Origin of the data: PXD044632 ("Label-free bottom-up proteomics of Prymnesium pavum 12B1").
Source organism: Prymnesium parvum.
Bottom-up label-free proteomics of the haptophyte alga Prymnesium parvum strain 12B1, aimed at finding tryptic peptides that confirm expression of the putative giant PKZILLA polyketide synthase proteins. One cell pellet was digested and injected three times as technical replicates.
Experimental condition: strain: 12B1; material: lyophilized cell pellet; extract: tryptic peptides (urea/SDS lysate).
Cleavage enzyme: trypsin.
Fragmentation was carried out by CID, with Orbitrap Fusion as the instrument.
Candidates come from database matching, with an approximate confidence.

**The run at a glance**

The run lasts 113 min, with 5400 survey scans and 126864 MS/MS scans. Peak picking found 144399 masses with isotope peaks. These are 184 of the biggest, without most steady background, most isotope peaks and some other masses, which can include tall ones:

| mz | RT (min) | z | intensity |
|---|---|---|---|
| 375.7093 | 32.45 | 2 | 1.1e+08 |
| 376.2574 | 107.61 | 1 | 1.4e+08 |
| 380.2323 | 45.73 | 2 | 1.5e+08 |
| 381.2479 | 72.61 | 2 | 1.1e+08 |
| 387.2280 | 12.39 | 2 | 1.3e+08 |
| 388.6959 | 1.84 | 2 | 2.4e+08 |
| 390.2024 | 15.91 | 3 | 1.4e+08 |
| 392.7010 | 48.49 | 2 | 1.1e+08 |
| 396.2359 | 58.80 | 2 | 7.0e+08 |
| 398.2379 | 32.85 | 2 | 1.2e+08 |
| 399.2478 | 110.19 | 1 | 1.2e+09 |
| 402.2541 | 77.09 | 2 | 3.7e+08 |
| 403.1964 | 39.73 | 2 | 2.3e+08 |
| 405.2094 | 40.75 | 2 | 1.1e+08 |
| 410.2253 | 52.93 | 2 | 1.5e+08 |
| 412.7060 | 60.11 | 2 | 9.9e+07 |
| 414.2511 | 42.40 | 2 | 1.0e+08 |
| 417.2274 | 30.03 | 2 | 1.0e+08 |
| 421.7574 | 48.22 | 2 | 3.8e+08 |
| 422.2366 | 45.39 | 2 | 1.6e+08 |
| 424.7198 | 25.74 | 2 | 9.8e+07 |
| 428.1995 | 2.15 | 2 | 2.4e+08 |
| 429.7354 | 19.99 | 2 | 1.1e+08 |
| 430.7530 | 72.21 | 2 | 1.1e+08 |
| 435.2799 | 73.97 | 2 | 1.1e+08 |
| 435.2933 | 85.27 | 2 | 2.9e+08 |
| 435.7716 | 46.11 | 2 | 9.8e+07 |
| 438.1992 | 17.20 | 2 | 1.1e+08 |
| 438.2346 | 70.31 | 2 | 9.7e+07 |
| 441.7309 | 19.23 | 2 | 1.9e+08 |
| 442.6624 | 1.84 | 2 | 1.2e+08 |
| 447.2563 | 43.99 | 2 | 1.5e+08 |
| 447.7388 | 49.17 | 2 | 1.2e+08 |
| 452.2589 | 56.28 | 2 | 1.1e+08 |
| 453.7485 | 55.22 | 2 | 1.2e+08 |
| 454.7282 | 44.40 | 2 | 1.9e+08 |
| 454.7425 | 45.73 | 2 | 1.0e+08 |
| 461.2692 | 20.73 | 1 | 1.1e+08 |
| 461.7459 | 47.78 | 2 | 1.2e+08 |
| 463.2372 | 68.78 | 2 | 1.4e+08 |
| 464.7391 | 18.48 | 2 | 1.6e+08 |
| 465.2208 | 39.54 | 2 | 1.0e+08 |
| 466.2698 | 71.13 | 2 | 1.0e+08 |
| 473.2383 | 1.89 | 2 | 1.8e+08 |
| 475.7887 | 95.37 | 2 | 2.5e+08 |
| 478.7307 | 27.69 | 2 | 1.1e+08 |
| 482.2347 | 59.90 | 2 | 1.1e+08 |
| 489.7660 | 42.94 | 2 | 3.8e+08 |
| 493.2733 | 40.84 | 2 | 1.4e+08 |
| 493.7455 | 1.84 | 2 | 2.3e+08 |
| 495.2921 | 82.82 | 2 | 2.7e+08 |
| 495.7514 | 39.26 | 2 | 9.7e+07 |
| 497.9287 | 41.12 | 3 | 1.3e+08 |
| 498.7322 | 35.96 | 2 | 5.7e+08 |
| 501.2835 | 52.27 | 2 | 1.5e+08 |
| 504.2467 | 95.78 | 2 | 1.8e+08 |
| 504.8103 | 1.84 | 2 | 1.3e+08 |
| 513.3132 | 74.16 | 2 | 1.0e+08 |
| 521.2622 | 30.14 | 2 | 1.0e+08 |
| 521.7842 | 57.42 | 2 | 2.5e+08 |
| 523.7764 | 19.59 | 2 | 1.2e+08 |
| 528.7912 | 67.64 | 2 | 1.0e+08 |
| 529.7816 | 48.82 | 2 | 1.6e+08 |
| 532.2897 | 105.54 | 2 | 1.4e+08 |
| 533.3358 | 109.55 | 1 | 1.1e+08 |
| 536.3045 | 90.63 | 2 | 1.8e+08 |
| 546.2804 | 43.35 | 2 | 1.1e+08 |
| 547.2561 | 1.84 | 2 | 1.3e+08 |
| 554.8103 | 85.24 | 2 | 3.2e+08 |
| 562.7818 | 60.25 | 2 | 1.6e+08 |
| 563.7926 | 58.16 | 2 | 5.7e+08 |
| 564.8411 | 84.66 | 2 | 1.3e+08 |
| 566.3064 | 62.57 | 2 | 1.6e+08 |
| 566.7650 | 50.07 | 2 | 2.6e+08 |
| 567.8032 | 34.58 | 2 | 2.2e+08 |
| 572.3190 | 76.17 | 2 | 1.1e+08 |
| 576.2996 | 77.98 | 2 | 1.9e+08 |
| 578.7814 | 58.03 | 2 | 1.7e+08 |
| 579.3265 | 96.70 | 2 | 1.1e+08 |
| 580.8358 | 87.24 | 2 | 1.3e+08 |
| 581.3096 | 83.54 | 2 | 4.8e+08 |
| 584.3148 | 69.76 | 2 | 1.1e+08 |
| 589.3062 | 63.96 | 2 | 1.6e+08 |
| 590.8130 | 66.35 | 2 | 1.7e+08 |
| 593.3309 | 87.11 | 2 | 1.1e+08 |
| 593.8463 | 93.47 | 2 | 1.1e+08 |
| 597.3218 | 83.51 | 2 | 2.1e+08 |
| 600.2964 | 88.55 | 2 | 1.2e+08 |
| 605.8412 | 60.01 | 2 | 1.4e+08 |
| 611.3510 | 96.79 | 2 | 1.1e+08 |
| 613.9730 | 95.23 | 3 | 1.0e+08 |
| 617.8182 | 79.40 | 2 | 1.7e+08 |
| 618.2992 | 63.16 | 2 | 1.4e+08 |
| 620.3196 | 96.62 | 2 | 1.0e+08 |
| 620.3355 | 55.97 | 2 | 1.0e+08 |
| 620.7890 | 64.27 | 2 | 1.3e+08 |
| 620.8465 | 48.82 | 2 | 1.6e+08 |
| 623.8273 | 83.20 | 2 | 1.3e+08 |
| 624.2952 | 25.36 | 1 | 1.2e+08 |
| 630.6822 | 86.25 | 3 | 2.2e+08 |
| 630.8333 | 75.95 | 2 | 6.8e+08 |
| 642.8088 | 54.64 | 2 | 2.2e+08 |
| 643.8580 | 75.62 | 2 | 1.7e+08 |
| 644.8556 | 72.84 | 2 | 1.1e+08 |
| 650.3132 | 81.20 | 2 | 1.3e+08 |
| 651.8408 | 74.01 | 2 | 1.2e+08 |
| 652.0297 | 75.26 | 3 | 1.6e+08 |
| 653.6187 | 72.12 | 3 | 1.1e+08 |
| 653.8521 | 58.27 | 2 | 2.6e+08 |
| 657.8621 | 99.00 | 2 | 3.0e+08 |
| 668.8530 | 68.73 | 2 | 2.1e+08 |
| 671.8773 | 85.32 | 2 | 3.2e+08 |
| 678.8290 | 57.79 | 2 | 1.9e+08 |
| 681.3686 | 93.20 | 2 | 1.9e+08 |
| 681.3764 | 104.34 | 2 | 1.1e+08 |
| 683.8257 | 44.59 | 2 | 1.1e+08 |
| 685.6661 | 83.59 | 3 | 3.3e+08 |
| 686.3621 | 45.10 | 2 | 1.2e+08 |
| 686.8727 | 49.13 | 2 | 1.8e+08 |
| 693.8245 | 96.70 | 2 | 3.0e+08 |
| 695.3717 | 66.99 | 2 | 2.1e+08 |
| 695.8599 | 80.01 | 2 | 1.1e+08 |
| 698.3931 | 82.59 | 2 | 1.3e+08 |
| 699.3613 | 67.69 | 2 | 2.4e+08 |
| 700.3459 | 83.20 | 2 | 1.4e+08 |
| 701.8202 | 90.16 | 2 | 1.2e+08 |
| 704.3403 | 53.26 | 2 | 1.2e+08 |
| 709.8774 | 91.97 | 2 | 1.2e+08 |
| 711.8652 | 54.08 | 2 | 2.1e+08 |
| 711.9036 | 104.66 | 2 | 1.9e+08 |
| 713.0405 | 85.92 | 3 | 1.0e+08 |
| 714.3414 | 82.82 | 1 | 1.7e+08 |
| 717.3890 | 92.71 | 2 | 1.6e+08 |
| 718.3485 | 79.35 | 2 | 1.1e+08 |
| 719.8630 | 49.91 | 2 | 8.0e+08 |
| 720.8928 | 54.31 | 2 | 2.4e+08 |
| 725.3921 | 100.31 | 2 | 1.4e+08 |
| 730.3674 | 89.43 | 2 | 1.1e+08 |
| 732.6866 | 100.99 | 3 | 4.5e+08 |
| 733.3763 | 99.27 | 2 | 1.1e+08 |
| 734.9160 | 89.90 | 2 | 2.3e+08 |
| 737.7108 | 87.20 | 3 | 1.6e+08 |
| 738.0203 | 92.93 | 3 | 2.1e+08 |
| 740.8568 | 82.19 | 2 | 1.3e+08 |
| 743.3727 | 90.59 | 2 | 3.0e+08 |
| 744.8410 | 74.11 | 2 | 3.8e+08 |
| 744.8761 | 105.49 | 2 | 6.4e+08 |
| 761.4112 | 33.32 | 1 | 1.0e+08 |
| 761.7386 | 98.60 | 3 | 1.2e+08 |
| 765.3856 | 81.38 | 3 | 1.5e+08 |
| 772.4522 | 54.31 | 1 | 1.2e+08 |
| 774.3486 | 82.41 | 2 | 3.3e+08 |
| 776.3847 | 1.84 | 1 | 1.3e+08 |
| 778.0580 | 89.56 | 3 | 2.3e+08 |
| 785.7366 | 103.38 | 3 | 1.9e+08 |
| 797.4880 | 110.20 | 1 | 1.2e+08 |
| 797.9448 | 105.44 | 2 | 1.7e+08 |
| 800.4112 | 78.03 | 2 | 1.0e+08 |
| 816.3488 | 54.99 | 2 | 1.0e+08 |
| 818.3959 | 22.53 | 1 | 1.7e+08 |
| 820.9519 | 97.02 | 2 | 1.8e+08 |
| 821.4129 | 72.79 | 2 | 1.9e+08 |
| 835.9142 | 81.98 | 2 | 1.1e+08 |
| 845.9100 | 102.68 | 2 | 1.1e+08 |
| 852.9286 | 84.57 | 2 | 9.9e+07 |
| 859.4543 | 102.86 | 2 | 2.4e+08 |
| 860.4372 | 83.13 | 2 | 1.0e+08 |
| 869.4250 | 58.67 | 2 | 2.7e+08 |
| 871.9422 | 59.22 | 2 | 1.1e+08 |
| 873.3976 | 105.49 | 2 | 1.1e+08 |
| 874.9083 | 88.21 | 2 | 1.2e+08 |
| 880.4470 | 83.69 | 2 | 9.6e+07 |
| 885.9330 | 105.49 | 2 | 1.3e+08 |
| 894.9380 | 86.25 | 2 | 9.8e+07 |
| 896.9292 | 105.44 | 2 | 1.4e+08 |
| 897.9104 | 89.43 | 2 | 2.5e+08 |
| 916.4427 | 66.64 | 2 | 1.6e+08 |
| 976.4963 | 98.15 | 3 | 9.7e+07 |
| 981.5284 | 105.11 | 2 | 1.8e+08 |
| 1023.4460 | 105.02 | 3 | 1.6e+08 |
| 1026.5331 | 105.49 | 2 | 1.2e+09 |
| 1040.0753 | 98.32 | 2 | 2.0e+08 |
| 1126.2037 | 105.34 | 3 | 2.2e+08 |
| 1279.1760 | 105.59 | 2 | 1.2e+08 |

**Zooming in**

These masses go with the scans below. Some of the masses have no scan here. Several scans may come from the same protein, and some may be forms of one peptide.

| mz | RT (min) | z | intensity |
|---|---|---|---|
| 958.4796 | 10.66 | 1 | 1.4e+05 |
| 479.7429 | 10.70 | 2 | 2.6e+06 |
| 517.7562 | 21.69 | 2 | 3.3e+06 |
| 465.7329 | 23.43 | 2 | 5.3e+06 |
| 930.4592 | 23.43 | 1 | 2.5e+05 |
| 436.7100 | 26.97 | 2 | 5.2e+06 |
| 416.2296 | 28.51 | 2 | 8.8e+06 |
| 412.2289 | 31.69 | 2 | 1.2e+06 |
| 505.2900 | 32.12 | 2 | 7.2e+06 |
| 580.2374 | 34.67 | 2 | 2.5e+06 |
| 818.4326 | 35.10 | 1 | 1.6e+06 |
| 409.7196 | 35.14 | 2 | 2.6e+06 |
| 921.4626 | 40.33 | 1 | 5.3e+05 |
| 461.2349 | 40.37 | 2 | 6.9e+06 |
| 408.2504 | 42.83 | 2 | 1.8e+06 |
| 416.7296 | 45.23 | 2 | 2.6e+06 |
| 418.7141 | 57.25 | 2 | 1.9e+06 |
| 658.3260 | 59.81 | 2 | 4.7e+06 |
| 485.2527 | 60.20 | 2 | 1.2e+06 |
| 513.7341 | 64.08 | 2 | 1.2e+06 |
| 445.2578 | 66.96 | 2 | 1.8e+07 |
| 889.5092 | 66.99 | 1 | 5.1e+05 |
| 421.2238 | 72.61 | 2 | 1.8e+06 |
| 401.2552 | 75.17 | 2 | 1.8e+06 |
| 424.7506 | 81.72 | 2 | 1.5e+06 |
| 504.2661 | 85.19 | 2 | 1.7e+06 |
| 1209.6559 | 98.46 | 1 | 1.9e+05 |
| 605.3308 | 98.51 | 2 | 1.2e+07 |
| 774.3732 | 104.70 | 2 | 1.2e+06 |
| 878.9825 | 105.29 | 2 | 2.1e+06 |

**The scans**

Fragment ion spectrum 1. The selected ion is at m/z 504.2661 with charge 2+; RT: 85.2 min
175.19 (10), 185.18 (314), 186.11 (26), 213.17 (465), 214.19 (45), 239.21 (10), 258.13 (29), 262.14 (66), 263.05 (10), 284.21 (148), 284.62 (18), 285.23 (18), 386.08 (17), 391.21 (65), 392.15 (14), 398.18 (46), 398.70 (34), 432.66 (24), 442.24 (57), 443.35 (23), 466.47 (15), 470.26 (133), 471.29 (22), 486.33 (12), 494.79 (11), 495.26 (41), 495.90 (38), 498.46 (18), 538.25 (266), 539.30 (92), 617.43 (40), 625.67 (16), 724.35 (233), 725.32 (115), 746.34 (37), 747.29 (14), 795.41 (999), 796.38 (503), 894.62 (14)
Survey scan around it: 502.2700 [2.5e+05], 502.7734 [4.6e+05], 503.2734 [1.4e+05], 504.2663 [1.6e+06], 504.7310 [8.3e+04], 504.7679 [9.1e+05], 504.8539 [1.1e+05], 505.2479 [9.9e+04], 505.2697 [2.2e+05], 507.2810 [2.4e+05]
First choice: LVAWFESR
Reliability: very likely
Source protein: Uncharacterized protein (AB1Y20_002960, A0AB34JBU8)
Identified fragments:
- 538.25: y4+
- 724.35: y5+
- 795.41: y6+
- 398.18: y6++
- 213.17: b2+
- 284.21: b3+
- 495.26: p-H2O++
- 258.13: int. AW

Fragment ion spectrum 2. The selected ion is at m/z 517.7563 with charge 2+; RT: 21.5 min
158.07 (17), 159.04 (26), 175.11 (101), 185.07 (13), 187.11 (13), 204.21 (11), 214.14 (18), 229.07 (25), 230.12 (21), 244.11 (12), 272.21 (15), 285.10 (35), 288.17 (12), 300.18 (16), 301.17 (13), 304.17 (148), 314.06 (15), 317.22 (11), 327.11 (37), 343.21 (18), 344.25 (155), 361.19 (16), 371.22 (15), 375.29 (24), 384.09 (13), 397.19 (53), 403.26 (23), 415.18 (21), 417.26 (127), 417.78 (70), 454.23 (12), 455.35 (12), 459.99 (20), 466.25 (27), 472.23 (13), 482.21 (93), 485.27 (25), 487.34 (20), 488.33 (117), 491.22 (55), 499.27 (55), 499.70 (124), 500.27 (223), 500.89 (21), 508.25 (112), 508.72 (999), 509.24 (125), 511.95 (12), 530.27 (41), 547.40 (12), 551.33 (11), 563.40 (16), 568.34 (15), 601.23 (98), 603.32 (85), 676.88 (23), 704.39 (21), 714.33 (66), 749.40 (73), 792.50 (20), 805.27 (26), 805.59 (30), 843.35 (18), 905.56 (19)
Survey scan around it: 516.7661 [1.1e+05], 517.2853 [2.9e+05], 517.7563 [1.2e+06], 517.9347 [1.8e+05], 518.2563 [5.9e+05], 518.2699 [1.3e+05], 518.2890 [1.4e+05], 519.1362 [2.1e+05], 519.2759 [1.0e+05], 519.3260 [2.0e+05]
First choice: QTTTDAIER
Reliability: near certain
Source protein: CSC1/OSCA1-like cytosolic domain-containing protein (AB1Y20_010460, A0AB34IPL9)
Identified fragments:
- 175.11: y1+
- 304.17: y2+
- 417.26: y3+
- 603.32: y5+
- 704.39: y6+
- 230.12: b2+
- 415.18: b4-NH3+
- 714.33: b7-NH3+
- 843.35: b8-NH3+
- 509.24: p-NH3++

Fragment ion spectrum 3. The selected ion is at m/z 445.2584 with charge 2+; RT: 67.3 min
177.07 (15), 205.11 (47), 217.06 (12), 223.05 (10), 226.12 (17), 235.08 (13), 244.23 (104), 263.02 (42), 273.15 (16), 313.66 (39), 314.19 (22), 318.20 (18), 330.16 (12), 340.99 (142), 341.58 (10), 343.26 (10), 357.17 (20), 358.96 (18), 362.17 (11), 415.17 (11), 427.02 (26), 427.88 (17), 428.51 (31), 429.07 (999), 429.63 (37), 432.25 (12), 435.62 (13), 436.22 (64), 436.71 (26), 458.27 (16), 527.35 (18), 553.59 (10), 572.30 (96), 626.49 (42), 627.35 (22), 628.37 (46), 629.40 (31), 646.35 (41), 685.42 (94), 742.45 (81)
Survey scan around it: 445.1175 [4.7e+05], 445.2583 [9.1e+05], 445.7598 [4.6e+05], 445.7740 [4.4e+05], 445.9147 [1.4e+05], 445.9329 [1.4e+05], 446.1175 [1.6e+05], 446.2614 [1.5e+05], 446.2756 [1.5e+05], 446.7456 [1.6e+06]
First choice: FGINTLPK
Reliability: very likely
Source protein: Uncharacterized protein (AB1Y20_018840, A0AB34JQK4)
Identified fragments:
- 685.42: y6+
- 742.45: y7+
- 646.35: b6+
- 628.37: b6-H2O+

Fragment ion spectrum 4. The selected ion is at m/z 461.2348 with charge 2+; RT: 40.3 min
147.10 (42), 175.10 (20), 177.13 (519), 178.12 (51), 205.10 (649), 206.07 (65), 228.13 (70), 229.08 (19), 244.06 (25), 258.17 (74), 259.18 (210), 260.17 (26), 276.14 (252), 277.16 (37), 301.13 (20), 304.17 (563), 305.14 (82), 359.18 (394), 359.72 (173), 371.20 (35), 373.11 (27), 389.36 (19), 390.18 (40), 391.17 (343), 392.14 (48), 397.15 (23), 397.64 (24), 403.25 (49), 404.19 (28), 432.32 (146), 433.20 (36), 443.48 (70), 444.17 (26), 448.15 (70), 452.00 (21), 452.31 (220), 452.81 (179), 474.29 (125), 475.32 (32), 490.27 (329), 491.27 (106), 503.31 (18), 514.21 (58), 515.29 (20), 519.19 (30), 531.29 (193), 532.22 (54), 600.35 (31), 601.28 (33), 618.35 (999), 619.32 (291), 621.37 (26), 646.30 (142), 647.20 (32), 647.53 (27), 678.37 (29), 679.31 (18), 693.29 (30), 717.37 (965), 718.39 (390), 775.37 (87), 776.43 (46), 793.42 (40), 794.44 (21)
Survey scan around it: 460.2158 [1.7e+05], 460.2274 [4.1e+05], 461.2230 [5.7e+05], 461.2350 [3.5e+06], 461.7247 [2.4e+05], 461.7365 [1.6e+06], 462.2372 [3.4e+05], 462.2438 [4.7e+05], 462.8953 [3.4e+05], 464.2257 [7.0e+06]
First choice: GFVQVDEK
Reliability: very likely
Source protein: Dihydrolipoyl dehydrogenase (AB1Y20_010686, A0AB34IQE0)
Identified fragments:
- 276.14: y2+
- 391.17: y3+
- 717.37: y6+
- 359.18: y6++
- 205.10: b2+
- 304.17: b3+
- 531.29: b5+
- 646.30: b6+
- 775.37: b7+
- 601.28: y5-NH3+
- 301.13: y5-NH3++

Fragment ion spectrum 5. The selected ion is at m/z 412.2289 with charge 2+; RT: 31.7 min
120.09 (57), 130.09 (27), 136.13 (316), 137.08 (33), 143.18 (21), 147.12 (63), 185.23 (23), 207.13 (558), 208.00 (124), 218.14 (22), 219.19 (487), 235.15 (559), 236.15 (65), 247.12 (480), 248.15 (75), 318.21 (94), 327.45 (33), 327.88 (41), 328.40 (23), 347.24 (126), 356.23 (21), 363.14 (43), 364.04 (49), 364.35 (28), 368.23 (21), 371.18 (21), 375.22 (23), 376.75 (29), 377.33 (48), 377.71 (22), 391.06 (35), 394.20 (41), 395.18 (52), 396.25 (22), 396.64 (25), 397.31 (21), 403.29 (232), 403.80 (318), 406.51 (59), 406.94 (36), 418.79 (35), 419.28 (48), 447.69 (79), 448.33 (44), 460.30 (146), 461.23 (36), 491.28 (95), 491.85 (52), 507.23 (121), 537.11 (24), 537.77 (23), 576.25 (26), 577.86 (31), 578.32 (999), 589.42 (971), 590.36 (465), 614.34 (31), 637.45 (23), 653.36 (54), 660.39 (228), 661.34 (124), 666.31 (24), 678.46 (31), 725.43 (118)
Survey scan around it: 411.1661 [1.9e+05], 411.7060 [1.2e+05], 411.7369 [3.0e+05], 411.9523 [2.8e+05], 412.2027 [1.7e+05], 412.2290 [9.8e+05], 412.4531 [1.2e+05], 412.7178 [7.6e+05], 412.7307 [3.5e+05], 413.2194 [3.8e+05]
First choice: YAEIVTK
Reliability: very likely
Source protein: Nicotinamide phosphoribosyltransferase (AB1Y20_014084, A0AB34IIR9)
Identified fragments:
- 147.12: y1+
- 347.24: y3+
- 460.30: y4+
- 660.39: y6+
- 130.09: y1-NH3+

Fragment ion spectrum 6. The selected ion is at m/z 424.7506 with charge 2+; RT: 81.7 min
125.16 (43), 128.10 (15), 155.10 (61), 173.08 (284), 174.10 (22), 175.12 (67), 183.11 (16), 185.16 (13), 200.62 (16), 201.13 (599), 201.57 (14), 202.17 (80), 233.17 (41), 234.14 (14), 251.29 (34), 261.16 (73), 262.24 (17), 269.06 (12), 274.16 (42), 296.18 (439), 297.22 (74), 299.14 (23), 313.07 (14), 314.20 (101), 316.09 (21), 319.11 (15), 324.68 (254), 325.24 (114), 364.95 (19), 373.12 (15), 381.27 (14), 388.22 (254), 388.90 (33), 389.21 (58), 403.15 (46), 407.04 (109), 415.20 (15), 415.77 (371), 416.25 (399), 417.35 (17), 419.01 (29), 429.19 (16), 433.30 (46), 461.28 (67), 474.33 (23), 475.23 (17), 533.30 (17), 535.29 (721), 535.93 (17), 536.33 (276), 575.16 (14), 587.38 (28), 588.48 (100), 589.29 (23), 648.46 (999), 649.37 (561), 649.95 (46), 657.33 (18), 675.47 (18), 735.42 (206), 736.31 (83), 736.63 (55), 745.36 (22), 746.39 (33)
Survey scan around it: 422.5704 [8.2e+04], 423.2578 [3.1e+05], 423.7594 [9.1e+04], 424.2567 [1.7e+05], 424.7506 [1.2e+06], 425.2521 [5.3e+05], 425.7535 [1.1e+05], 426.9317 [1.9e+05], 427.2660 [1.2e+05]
First choice: LSLFNVR
Reliability: near certain
Source protein: 3-beta hydroxysteroid dehydrogenase/isomerase domain-containing protein (AB1Y20_007905, A0AB34IUT4)
Identified fragments:
- 175.12: y1+
- 388.22: y3+
- 535.29: y4+
- 735.42: y6+
- 314.20: b3+
- 461.28: b4+
- 183.11: b2-H2O+
- 416.25: p-NH3++

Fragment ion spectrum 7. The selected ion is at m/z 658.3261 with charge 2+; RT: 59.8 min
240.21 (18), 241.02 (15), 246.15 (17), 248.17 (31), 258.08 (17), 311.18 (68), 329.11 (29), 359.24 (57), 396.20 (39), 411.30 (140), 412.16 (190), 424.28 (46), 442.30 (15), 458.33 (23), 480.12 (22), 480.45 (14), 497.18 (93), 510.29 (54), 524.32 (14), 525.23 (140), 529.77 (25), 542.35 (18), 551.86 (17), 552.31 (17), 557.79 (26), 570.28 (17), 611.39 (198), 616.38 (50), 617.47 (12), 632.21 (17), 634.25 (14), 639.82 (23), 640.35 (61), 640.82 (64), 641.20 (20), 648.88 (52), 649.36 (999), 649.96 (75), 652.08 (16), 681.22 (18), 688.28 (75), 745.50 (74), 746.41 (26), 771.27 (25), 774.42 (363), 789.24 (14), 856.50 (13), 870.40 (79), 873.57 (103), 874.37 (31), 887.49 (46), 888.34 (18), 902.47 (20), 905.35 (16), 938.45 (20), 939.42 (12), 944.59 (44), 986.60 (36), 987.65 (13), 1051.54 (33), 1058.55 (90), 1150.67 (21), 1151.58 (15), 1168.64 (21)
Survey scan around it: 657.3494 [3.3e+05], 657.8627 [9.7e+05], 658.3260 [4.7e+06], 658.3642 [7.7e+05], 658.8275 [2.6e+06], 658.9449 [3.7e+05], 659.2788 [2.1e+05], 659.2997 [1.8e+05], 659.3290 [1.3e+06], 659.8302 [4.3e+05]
First choice: QENGLYTVYTK
Reliability: near certain
Source protein: Glutathione-disulfide reductase (AB1Y20_006592, A0AB34J089)
Identified fragments:
- 248.17: y2+
- 510.29: y4+
- 774.42: y6+
- 887.49: y7+
- 1058.55: y9+
- 529.77: y9++
- 412.16: b4-NH3+
- 525.23: b5-NH3+
- 688.28: b6-NH3+
- 1151.58: b10-H2O+

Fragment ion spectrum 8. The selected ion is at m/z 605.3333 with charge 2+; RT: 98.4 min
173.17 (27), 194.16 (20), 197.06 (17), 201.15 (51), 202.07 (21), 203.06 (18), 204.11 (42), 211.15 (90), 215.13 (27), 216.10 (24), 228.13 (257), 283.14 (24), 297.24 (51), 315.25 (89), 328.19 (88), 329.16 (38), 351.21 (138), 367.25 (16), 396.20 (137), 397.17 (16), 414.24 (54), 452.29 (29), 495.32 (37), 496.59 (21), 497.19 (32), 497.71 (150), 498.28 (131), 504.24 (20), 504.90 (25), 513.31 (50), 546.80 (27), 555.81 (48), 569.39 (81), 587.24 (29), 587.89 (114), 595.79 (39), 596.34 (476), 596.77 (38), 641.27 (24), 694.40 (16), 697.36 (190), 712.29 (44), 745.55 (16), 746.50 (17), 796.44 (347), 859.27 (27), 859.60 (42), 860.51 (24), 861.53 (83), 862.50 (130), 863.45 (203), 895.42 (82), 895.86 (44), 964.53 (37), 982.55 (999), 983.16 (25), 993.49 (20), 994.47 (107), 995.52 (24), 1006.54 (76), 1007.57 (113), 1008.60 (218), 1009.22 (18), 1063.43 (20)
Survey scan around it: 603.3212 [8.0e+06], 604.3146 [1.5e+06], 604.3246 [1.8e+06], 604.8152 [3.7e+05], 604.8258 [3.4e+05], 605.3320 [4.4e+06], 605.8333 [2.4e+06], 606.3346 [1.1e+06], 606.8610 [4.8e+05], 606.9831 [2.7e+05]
First choice: VQSVVQAFFGK
Reliability: near certain
Source protein: Uncharacterized protein (AB1Y20_008912, A0AB34K312)
Identified fragments:
- 351.21: y3+
- 498.28: y4+
- 697.36: y6+
- 796.44: y7+
- 982.55: y9+
- 555.81: y10++
- 228.13: b2+
- 414.24: b4+
- 513.31: b5+
- 1006.54: b9+
- 964.53: y9-H2O+
- 546.80: y10-H2O++
- 495.32: b5-H2O+
- 694.40: b7-H2O+
- 596.34: p-H2O++
- 216.10: int. QS

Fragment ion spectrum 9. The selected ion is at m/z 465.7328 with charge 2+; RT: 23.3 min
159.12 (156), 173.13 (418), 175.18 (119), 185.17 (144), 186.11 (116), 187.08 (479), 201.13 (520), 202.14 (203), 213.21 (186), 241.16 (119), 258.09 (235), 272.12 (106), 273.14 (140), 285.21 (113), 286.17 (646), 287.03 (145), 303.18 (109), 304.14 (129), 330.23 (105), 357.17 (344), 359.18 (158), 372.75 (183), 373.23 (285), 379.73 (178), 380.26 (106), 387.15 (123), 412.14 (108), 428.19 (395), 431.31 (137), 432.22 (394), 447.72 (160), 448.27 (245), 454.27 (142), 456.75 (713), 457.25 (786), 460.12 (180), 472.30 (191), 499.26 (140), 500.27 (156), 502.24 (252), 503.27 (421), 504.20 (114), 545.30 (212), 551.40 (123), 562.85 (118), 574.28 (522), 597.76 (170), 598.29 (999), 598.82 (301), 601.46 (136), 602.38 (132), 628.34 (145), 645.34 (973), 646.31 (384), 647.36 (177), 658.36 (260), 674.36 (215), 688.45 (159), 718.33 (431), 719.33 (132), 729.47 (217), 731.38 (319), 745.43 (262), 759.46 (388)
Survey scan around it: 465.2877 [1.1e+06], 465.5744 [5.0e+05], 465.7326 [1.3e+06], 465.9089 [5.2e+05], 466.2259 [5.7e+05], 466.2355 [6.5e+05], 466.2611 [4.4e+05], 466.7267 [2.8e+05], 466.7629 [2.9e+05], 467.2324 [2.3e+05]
First choice: DAVAAAEQR
Reliability: near certain
Source protein: Uncharacterized protein (AB1Y20_007492, A0AB34IVK8)
Identified fragments:
- 303.18: y2+
- 432.22: y3+
- 503.27: y4+
- 574.28: y5+
- 645.34: y6+
- 187.08: b2+
- 357.17: b4+
- 499.26: b6+
- 272.12: int. AAE

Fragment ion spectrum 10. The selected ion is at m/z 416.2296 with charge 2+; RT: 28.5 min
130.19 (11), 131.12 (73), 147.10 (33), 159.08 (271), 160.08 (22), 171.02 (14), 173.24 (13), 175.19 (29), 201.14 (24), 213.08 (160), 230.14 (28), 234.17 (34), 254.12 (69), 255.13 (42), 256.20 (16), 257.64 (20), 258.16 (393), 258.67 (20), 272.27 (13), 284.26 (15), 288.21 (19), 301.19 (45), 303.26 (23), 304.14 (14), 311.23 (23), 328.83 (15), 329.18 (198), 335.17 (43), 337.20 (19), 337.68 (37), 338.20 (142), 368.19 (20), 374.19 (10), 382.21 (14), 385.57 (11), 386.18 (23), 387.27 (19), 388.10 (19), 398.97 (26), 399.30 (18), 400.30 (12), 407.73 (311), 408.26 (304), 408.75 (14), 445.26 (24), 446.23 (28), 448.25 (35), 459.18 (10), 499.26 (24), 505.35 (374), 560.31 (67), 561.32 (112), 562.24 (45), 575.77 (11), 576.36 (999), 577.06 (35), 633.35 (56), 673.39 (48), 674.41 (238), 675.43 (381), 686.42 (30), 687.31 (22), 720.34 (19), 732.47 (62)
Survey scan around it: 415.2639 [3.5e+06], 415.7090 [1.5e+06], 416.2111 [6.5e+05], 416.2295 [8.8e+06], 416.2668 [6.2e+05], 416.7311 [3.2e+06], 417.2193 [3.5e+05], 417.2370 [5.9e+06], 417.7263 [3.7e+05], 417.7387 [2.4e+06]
First choice: GTVAAEVGK
Reliability: toss-up
Source protein: EGF-like domain-containing protein (AB1Y20_005299, A0AB34J644), if the peptide is right
Identified fragments:
- 673.39: y7+
- 337.20: y7++
- 329.18: b4+
- 382.21: b5-H2O+
- 301.19: a4+
- 407.73: p-NH3++

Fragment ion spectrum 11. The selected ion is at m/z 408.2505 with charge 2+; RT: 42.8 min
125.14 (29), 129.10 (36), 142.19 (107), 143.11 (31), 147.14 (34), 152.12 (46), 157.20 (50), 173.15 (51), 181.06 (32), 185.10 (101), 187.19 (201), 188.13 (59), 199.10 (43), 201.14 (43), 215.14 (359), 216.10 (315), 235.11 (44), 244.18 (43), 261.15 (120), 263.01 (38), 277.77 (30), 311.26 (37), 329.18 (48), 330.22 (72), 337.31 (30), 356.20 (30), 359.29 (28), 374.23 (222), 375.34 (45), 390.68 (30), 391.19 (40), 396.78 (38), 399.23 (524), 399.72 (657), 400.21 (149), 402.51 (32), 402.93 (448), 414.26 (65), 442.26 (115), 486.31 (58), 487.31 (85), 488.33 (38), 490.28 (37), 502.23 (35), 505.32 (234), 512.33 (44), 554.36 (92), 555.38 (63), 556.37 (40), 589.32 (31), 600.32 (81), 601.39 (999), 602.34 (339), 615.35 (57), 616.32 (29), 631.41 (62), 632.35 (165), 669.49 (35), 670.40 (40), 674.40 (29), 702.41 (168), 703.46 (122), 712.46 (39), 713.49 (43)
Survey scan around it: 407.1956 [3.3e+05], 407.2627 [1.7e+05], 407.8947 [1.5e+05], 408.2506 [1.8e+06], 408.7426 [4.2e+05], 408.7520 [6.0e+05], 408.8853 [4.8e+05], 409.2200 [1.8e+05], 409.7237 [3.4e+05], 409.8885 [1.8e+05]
First choice: LTNILNK
Reliability: near certain
Source protein: valine--tRNA ligase (AB1Y20_012672, A0AB34IJ22)
Identified fragments:
- 261.15: y2+
- 374.23: y3+
- 487.31: y4+
- 601.39: y5+
- 702.41: y6+
- 215.14: b2+
- 329.18: b3+
- 442.26: b4+
- 129.10: y1-H2O+
- 414.26: a4+
- 399.23: p-H2O++
- 399.72: p-NH3++

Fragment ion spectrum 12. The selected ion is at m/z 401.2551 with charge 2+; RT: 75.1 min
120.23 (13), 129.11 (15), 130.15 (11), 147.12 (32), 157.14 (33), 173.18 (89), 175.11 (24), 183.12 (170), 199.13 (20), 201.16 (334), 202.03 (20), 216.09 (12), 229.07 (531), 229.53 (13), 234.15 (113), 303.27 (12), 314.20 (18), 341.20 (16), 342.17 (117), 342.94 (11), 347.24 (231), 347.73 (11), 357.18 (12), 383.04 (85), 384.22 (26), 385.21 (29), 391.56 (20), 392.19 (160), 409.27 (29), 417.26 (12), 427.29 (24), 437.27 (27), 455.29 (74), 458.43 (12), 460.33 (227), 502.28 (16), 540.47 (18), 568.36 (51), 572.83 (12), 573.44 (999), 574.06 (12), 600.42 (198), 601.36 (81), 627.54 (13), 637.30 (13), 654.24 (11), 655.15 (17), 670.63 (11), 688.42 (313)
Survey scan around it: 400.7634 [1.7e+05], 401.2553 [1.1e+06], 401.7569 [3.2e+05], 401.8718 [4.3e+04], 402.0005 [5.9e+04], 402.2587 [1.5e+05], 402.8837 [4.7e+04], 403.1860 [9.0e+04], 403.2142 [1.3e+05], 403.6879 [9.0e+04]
First choice: LDLLLSK
Reliability: likely
Source protein: PCI domain-containing protein (AB1Y20_000231, A0AB34K7W8), if the peptide is right
Identified fragments:
- 234.15: y2+
- 347.24: y3+
- 460.33: y4+
- 688.42: y6+
- 455.29: b4+
- 568.36: b5+
- 129.11: y1-H2O+
- 437.27: b4-H2O+
- 314.20: a3+
- 427.29: a4+

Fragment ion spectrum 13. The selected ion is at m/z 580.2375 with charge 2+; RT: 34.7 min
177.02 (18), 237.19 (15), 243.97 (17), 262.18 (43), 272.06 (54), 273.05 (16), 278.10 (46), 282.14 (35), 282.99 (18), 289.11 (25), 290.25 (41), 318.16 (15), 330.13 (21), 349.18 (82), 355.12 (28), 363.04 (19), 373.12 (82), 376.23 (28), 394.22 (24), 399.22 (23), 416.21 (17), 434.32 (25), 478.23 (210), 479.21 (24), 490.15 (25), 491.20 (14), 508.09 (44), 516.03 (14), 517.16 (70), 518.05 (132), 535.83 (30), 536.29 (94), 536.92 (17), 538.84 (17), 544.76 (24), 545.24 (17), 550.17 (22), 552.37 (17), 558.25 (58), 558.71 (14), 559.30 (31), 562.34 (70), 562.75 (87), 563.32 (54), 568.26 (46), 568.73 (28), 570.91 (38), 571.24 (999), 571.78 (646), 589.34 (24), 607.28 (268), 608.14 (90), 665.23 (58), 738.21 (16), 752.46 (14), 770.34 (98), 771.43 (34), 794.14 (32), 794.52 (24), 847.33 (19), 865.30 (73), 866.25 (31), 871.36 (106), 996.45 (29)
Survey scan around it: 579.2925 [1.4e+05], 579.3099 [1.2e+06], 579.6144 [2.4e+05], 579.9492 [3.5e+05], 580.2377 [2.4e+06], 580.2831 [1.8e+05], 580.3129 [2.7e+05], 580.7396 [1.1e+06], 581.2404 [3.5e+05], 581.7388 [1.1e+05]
First choice: QC[Carbamidomethyl]TYEEAMK
Reliability: near certain
Source protein: J domain-containing protein (AB1Y20_005805, A0AB34J317)
Identified fragments:
- 349.18: y3+
- 478.23: y4+
- 607.28: y5+
- 770.34: y6+
- 871.36: y7+
- 289.11: b2+
- 272.06: b2-NH3+
- 373.12: b3-NH3+
- 665.23: b5-NH3+
- 865.30: b7-NH3+
- 571.24: p-H2O++
- 330.13: int. EEA

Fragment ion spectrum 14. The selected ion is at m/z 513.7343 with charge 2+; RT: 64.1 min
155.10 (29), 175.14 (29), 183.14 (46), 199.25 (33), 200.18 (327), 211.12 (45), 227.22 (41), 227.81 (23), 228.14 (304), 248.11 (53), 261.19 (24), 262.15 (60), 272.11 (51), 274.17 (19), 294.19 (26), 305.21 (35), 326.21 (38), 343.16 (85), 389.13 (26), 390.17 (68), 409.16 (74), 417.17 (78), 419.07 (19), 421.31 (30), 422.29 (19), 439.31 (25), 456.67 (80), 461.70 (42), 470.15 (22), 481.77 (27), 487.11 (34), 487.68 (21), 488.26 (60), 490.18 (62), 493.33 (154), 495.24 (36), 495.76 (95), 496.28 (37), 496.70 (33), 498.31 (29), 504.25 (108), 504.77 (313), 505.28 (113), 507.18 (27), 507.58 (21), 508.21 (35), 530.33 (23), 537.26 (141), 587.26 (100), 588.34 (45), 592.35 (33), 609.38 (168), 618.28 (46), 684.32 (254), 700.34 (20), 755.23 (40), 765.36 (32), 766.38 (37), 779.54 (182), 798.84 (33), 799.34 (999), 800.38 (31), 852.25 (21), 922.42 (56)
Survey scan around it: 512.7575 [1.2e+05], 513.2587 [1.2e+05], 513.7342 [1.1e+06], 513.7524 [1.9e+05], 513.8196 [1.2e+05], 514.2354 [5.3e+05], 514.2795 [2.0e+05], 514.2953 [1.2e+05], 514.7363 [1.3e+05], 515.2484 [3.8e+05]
First choice: NLDFQM[Oxidation]SR
Reliability: near certain
Source protein: Small ribosomal subunit protein uS2 (AB1Y20_013968, A0AB34IFM7)
Identified fragments:
- 262.15: y2+
- 537.26: y4+
- 684.32: y5+
- 799.34: y6+
- 228.14: b2+
- 343.16: b3+
- 618.28: b5+
- 504.25: int. LDFQ

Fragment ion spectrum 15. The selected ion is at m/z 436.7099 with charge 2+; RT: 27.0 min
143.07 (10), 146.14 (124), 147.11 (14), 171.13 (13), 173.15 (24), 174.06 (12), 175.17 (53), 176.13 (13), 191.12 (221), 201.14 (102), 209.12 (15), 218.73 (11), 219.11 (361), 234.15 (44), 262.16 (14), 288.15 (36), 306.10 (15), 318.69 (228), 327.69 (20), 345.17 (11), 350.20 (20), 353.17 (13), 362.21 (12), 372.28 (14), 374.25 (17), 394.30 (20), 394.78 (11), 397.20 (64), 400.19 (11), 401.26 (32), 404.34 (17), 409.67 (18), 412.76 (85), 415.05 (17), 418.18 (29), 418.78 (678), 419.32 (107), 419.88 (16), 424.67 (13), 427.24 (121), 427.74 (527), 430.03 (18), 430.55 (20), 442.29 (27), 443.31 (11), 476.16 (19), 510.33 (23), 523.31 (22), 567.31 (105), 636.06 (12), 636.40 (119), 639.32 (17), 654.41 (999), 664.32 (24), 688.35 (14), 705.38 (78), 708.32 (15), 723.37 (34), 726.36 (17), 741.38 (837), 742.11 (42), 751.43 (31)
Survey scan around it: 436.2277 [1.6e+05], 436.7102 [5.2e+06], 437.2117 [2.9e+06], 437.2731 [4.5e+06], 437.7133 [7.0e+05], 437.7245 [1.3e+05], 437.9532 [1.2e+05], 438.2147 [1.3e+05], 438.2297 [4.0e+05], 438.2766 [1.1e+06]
First choice: MSSGLYSK
Reliability: near certain
Source protein: AAA+ ATPase domain-containing protein (AB1Y20_006266, A0AB34J1D8)
Identified fragments:
- 147.11: y1+
- 234.15: y2+
- 397.20: y3+
- 567.31: y5+
- 741.38: y7+
- 723.37: y7-H2O+
- 708.32: b7-H2O+

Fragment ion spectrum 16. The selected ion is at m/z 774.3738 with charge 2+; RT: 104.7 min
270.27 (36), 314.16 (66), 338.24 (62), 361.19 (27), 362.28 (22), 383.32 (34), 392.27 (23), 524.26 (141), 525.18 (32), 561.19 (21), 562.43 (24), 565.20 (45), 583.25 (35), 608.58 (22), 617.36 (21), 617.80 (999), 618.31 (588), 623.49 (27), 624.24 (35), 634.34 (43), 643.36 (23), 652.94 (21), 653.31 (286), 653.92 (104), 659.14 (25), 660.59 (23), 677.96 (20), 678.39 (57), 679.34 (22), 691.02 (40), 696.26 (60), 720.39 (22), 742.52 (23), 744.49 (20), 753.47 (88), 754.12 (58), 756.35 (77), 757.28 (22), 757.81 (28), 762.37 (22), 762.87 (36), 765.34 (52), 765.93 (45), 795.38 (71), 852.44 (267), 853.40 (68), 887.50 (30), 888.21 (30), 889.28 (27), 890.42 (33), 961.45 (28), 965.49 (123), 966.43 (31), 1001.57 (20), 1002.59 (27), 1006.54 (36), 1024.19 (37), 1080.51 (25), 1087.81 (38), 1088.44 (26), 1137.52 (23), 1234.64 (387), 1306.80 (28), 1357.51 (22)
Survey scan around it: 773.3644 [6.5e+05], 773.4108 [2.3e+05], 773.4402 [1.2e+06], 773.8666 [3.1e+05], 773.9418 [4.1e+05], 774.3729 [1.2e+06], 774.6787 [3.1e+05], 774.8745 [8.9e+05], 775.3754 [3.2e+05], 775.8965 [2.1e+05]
First choice: ELAPGDIGGDVW[Oxidation]FR
Reliability: likely
Source protein: Uncharacterized protein (AB1Y20_015183, A0AB34JWB3), if the peptide is right
Identified fragments:
- 524.26: y3+
- 795.38: y6+
- 965.49: y8+
- 1080.51: y9+
- 1137.52: y10+
- 617.80: y11++
- 653.31: y12++
- 314.16: b3+
- 583.25: b6+
- 618.31: y11++ 13C

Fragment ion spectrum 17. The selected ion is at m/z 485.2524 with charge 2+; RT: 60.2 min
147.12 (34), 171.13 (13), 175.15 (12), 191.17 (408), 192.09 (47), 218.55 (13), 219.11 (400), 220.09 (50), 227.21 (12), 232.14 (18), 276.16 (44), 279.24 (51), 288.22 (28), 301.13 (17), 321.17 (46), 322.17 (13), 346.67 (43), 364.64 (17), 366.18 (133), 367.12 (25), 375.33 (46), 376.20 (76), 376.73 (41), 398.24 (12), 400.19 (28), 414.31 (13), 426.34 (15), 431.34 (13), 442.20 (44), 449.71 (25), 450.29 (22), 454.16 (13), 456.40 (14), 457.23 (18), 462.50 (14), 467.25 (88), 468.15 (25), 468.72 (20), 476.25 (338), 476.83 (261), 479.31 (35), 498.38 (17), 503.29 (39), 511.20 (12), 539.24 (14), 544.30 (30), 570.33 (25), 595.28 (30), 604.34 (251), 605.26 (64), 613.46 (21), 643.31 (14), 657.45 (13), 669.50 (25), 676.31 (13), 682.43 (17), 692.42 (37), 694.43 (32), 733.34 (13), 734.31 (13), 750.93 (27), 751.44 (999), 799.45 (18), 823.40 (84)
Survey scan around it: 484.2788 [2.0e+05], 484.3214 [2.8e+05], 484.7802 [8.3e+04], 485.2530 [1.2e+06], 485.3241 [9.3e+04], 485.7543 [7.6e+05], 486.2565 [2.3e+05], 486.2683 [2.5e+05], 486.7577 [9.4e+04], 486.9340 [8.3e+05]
First choice: AFFTQVEK
Reliability: near certain
Source protein: Uncharacterized protein (AB1Y20_001536, A0AB34KCB0)
Identified fragments:
- 276.16: y2+
- 503.29: y4+
- 604.34: y5+
- 376.20: y6++
- 219.11: b2+
- 366.18: b3+
- 467.25: b4+
- 595.28: b5+
- 823.40: b7+
- 476.25: p-H2O++

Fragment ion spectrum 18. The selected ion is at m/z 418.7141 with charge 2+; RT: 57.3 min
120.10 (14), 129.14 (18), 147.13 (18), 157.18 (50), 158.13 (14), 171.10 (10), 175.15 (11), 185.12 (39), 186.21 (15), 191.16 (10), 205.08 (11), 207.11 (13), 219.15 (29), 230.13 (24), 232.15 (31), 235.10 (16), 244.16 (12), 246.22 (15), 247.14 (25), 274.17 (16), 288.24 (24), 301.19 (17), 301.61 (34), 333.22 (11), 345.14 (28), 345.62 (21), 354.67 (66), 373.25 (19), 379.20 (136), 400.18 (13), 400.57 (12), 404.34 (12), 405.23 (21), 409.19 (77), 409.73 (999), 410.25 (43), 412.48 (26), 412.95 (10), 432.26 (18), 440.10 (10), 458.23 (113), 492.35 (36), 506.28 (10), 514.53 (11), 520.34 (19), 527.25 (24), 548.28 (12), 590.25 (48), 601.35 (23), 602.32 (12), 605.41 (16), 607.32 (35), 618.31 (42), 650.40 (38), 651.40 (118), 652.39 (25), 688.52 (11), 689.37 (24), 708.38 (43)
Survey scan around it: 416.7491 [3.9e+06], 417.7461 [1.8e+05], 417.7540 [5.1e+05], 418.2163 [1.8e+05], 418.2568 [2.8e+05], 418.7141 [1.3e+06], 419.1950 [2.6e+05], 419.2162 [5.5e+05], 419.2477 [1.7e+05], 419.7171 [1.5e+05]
First choice: GATDIFGR
Reliability: very likely
Source protein: Nitrate/nitrite transporter (AB1Y20_018069, A0AB34JQH5)
Identified fragments:
- 232.15: y2+
- 379.20: y3+
- 607.32: y5+
- 708.38: y6+
- 345.14: b4+
- 458.23: b5+
- 409.73: p-H2O++

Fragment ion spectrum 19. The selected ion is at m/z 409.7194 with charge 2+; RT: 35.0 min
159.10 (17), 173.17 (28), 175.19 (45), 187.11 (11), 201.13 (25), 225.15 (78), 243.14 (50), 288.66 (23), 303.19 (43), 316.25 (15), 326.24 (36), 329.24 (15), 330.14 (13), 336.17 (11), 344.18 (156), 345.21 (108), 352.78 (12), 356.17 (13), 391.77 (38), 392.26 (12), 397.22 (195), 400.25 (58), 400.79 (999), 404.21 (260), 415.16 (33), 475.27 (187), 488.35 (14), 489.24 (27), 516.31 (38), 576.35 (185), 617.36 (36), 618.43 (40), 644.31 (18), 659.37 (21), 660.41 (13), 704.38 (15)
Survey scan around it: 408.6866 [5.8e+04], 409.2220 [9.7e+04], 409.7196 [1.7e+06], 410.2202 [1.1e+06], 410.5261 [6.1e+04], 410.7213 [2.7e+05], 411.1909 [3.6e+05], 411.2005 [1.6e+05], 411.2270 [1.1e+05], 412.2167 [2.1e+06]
First choice: [Acetyl]-SLTATQR
Reliability: near certain
Source protein: Dynactin subunit 6 (AB1Y20_013688, A0AB34IHC6)
Identified fragments:
- 303.19: y2+
- 475.27: y4+
- 288.66: y5++
- 345.21: y6++
- 243.14: b2+
- 344.18: b3+
- 644.31: b6+
- 397.22: b4-H2O+

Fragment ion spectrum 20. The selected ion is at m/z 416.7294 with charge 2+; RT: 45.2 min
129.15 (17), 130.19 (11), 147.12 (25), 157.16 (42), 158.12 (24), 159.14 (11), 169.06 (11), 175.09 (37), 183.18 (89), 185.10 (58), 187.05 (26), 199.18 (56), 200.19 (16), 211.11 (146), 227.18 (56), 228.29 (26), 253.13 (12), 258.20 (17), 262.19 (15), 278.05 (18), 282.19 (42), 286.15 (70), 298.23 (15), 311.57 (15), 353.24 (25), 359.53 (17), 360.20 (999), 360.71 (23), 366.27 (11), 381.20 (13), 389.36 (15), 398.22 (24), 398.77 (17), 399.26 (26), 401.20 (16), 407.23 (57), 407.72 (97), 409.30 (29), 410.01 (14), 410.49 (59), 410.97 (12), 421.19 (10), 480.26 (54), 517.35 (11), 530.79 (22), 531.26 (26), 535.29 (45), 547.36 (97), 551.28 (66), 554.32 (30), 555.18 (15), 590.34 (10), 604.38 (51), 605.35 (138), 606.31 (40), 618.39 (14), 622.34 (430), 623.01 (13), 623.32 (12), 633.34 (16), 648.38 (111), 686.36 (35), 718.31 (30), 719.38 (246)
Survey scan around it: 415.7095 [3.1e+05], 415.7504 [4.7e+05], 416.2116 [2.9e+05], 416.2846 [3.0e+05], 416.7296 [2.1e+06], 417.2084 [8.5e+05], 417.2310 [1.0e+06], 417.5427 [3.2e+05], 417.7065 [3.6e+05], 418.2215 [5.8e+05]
First choice: LPAAAFDK
Reliability: near certain
Source protein: Eukaryotic translation initiation factor 3 subunit F (AB1Y20_007574, A0AB34IVL8)
Identified fragments:
- 147.12: y1+
- 480.26: y4+
- 551.28: y5+
- 719.38: y7+
- 360.20: y7++
- 282.19: b3+
- 686.36: b7+
- 407.72: p-H2O++

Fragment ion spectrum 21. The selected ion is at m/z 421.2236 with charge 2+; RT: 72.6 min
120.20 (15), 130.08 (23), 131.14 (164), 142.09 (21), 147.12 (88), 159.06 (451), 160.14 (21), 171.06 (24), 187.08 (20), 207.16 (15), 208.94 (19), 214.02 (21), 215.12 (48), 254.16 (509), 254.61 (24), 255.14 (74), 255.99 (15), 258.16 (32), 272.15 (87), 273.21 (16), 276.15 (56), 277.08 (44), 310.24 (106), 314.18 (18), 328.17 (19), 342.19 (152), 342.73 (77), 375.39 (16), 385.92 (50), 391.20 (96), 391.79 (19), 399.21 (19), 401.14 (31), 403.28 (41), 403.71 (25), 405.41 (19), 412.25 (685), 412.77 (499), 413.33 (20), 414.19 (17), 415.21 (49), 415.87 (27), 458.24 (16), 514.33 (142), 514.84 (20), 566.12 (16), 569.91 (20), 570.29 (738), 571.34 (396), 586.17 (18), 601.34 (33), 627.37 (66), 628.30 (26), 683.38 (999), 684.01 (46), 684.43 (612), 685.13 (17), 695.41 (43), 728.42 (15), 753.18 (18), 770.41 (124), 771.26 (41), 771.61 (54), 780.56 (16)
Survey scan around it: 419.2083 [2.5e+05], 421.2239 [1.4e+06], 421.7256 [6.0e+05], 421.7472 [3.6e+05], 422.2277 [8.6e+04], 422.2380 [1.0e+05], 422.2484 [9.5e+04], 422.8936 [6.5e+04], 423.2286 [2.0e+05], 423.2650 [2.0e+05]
First choice: ASLFFEK
Reliability: near certain
Source protein: UDP-N-acetylglucosamine--peptide N-acetylglucosaminyltransferase SPINDLY (AB1Y20_001486, A0AB34K8I6)
Identified fragments:
- 276.15: y2+
- 570.29: y4+
- 683.38: y5+
- 342.19: y5++
- 770.41: y6+
- 272.15: b3+
- 130.08: y1-NH3+
- 254.16: b3-H2O+

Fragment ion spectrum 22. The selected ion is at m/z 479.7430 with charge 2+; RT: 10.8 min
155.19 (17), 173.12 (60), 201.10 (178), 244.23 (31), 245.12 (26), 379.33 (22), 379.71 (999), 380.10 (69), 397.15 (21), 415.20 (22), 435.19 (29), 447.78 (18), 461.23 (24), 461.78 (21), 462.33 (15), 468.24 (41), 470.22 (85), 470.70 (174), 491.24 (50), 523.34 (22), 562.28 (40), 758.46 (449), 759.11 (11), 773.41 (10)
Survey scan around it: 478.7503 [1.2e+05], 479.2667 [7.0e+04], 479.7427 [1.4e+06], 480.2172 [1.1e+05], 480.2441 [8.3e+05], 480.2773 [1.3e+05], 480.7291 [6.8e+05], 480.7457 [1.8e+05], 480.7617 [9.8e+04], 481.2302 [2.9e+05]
First choice: AEPVAGEGTK
Reliability: very likely
Source protein: alanine--glyoxylate transaminase (AB1Y20_022854, A0AB34JE10)
Identified fragments:
- 491.24: y5+
- 562.28: y6+
- 379.71: y8++
- 468.24: b5+

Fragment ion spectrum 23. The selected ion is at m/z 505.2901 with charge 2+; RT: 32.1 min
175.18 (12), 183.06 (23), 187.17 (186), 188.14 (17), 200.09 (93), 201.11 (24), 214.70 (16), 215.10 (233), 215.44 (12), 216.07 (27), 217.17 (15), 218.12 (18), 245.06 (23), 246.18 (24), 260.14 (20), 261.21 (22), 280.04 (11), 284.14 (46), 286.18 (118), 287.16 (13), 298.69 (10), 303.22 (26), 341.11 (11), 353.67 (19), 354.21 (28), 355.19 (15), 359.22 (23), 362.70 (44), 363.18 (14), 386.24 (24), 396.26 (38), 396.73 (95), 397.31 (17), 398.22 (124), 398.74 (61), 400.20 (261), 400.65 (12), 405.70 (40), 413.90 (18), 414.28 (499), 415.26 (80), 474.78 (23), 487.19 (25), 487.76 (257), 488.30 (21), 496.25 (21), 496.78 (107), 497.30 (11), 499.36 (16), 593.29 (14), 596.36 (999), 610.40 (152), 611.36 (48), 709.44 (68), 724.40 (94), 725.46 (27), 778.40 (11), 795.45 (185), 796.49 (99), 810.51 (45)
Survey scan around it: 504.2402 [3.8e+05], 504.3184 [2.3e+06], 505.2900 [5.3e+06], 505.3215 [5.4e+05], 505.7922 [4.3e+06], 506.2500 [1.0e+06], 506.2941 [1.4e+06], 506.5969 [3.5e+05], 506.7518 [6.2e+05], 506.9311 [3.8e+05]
First choice: TLAQPVPQR
Reliability: very likely
Source protein: DJ-1/PfpI domain-containing protein (AB1Y20_009206, A0AB34K010)
Identified fragments:
- 596.36: y5+
- 298.69: y5++
- 724.40: y6+
- 362.70: y6++
- 795.45: y7+
- 398.22: y7++
- 286.18: b3+
- 778.40: y7-NH3+
- 496.78: p-NH3++

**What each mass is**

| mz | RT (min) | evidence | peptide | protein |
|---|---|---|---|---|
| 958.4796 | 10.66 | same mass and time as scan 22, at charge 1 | AEPVAGEGTK | alanine--glyoxylate transaminase (A0AB34JE10) |
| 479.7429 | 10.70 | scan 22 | AEPVAGEGTK | alanine--glyoxylate transaminase (A0AB34JE10) |
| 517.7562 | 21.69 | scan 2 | QTTTDAIER | CSC1/OSCA1-like cytosolic domain-containing protein (A0AB34IPL9) |
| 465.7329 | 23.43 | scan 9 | DAVAAAEQR | Uncharacterized protein (A0AB34IVK8) |
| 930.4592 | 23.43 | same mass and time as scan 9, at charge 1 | DAVAAAEQR | Uncharacterized protein (A0AB34IVK8) |
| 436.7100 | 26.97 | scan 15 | MSSGLYSK | AAA+ ATPase domain-containing protein (A0AB34J1D8) |
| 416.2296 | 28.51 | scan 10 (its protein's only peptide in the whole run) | GTVAAEVGK (only a guess) | EGF-like domain-containing protein (A0AB34J644), if the peptide is right (rests on one peptide) |
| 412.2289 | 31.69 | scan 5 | YAEIVTK | Nicotinamide phosphoribosyltransferase (A0AB34IIR9) |
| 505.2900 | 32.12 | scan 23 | TLAQPVPQR | DJ-1/PfpI domain-containing protein (A0AB34K010) |
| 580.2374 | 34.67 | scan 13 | QC[Carbamidomethyl]TYEEAMK | J domain-containing protein (A0AB34J317) |
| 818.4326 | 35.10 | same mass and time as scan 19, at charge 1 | [Acetyl]-SLTATQR | Dynactin subunit 6 (A0AB34IHC6) |
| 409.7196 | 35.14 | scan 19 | [Acetyl]-SLTATQR | Dynactin subunit 6 (A0AB34IHC6) |
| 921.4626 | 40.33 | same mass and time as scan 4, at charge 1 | GFVQVDEK | Dihydrolipoyl dehydrogenase (A0AB34IQE0) |
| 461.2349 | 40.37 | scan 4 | GFVQVDEK | Dihydrolipoyl dehydrogenase (A0AB34IQE0) |
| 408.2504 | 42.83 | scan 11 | LTNILNK | valine--tRNA ligase (A0AB34IJ22) |
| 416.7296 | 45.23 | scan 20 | LPAAAFDK | Eukaryotic translation initiation factor 3 subunit F (A0AB34IVL8) |
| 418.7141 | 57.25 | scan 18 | GATDIFGR | Nitrate/nitrite transporter (A0AB34JQH5) |
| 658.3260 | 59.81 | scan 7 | QENGLYTVYTK | Glutathione-disulfide reductase (A0AB34J089) |
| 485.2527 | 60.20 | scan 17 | AFFTQVEK | Uncharacterized protein (A0AB34KCB0) |
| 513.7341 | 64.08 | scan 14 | NLDFQM[Oxidation]SR | Small ribosomal subunit protein uS2 (A0AB34IFM7) |
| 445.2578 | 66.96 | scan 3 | FGINTLPK | Uncharacterized protein (A0AB34JQK4) |
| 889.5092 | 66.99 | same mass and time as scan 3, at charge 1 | FGINTLPK | Uncharacterized protein (A0AB34JQK4) |
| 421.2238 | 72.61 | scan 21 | ASLFFEK | UDP-N-acetylglucosamine--peptide N-acetylglucosaminyltransferase SPINDLY (A0AB34K8I6) |
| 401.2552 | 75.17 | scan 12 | LDLLLSK (uncertain) | PCI domain-containing protein (A0AB34K7W8), if the peptide is right |
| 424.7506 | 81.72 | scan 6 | LSLFNVR | 3-beta hydroxysteroid dehydrogenase/isomerase domain-containing protein (A0AB34IUT4) |
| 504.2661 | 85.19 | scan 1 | LVAWFESR | Uncharacterized protein (A0AB34JBU8) |
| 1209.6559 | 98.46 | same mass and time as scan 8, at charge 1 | VQSVVQAFFGK | Uncharacterized protein (A0AB34K312) |
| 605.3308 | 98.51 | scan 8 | VQSVVQAFFGK | Uncharacterized protein (A0AB34K312) |
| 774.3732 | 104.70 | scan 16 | ELAPGDIGGDVW[Oxidation]FR (uncertain) | Uncharacterized protein (A0AB34JWB3), if the peptide is right |
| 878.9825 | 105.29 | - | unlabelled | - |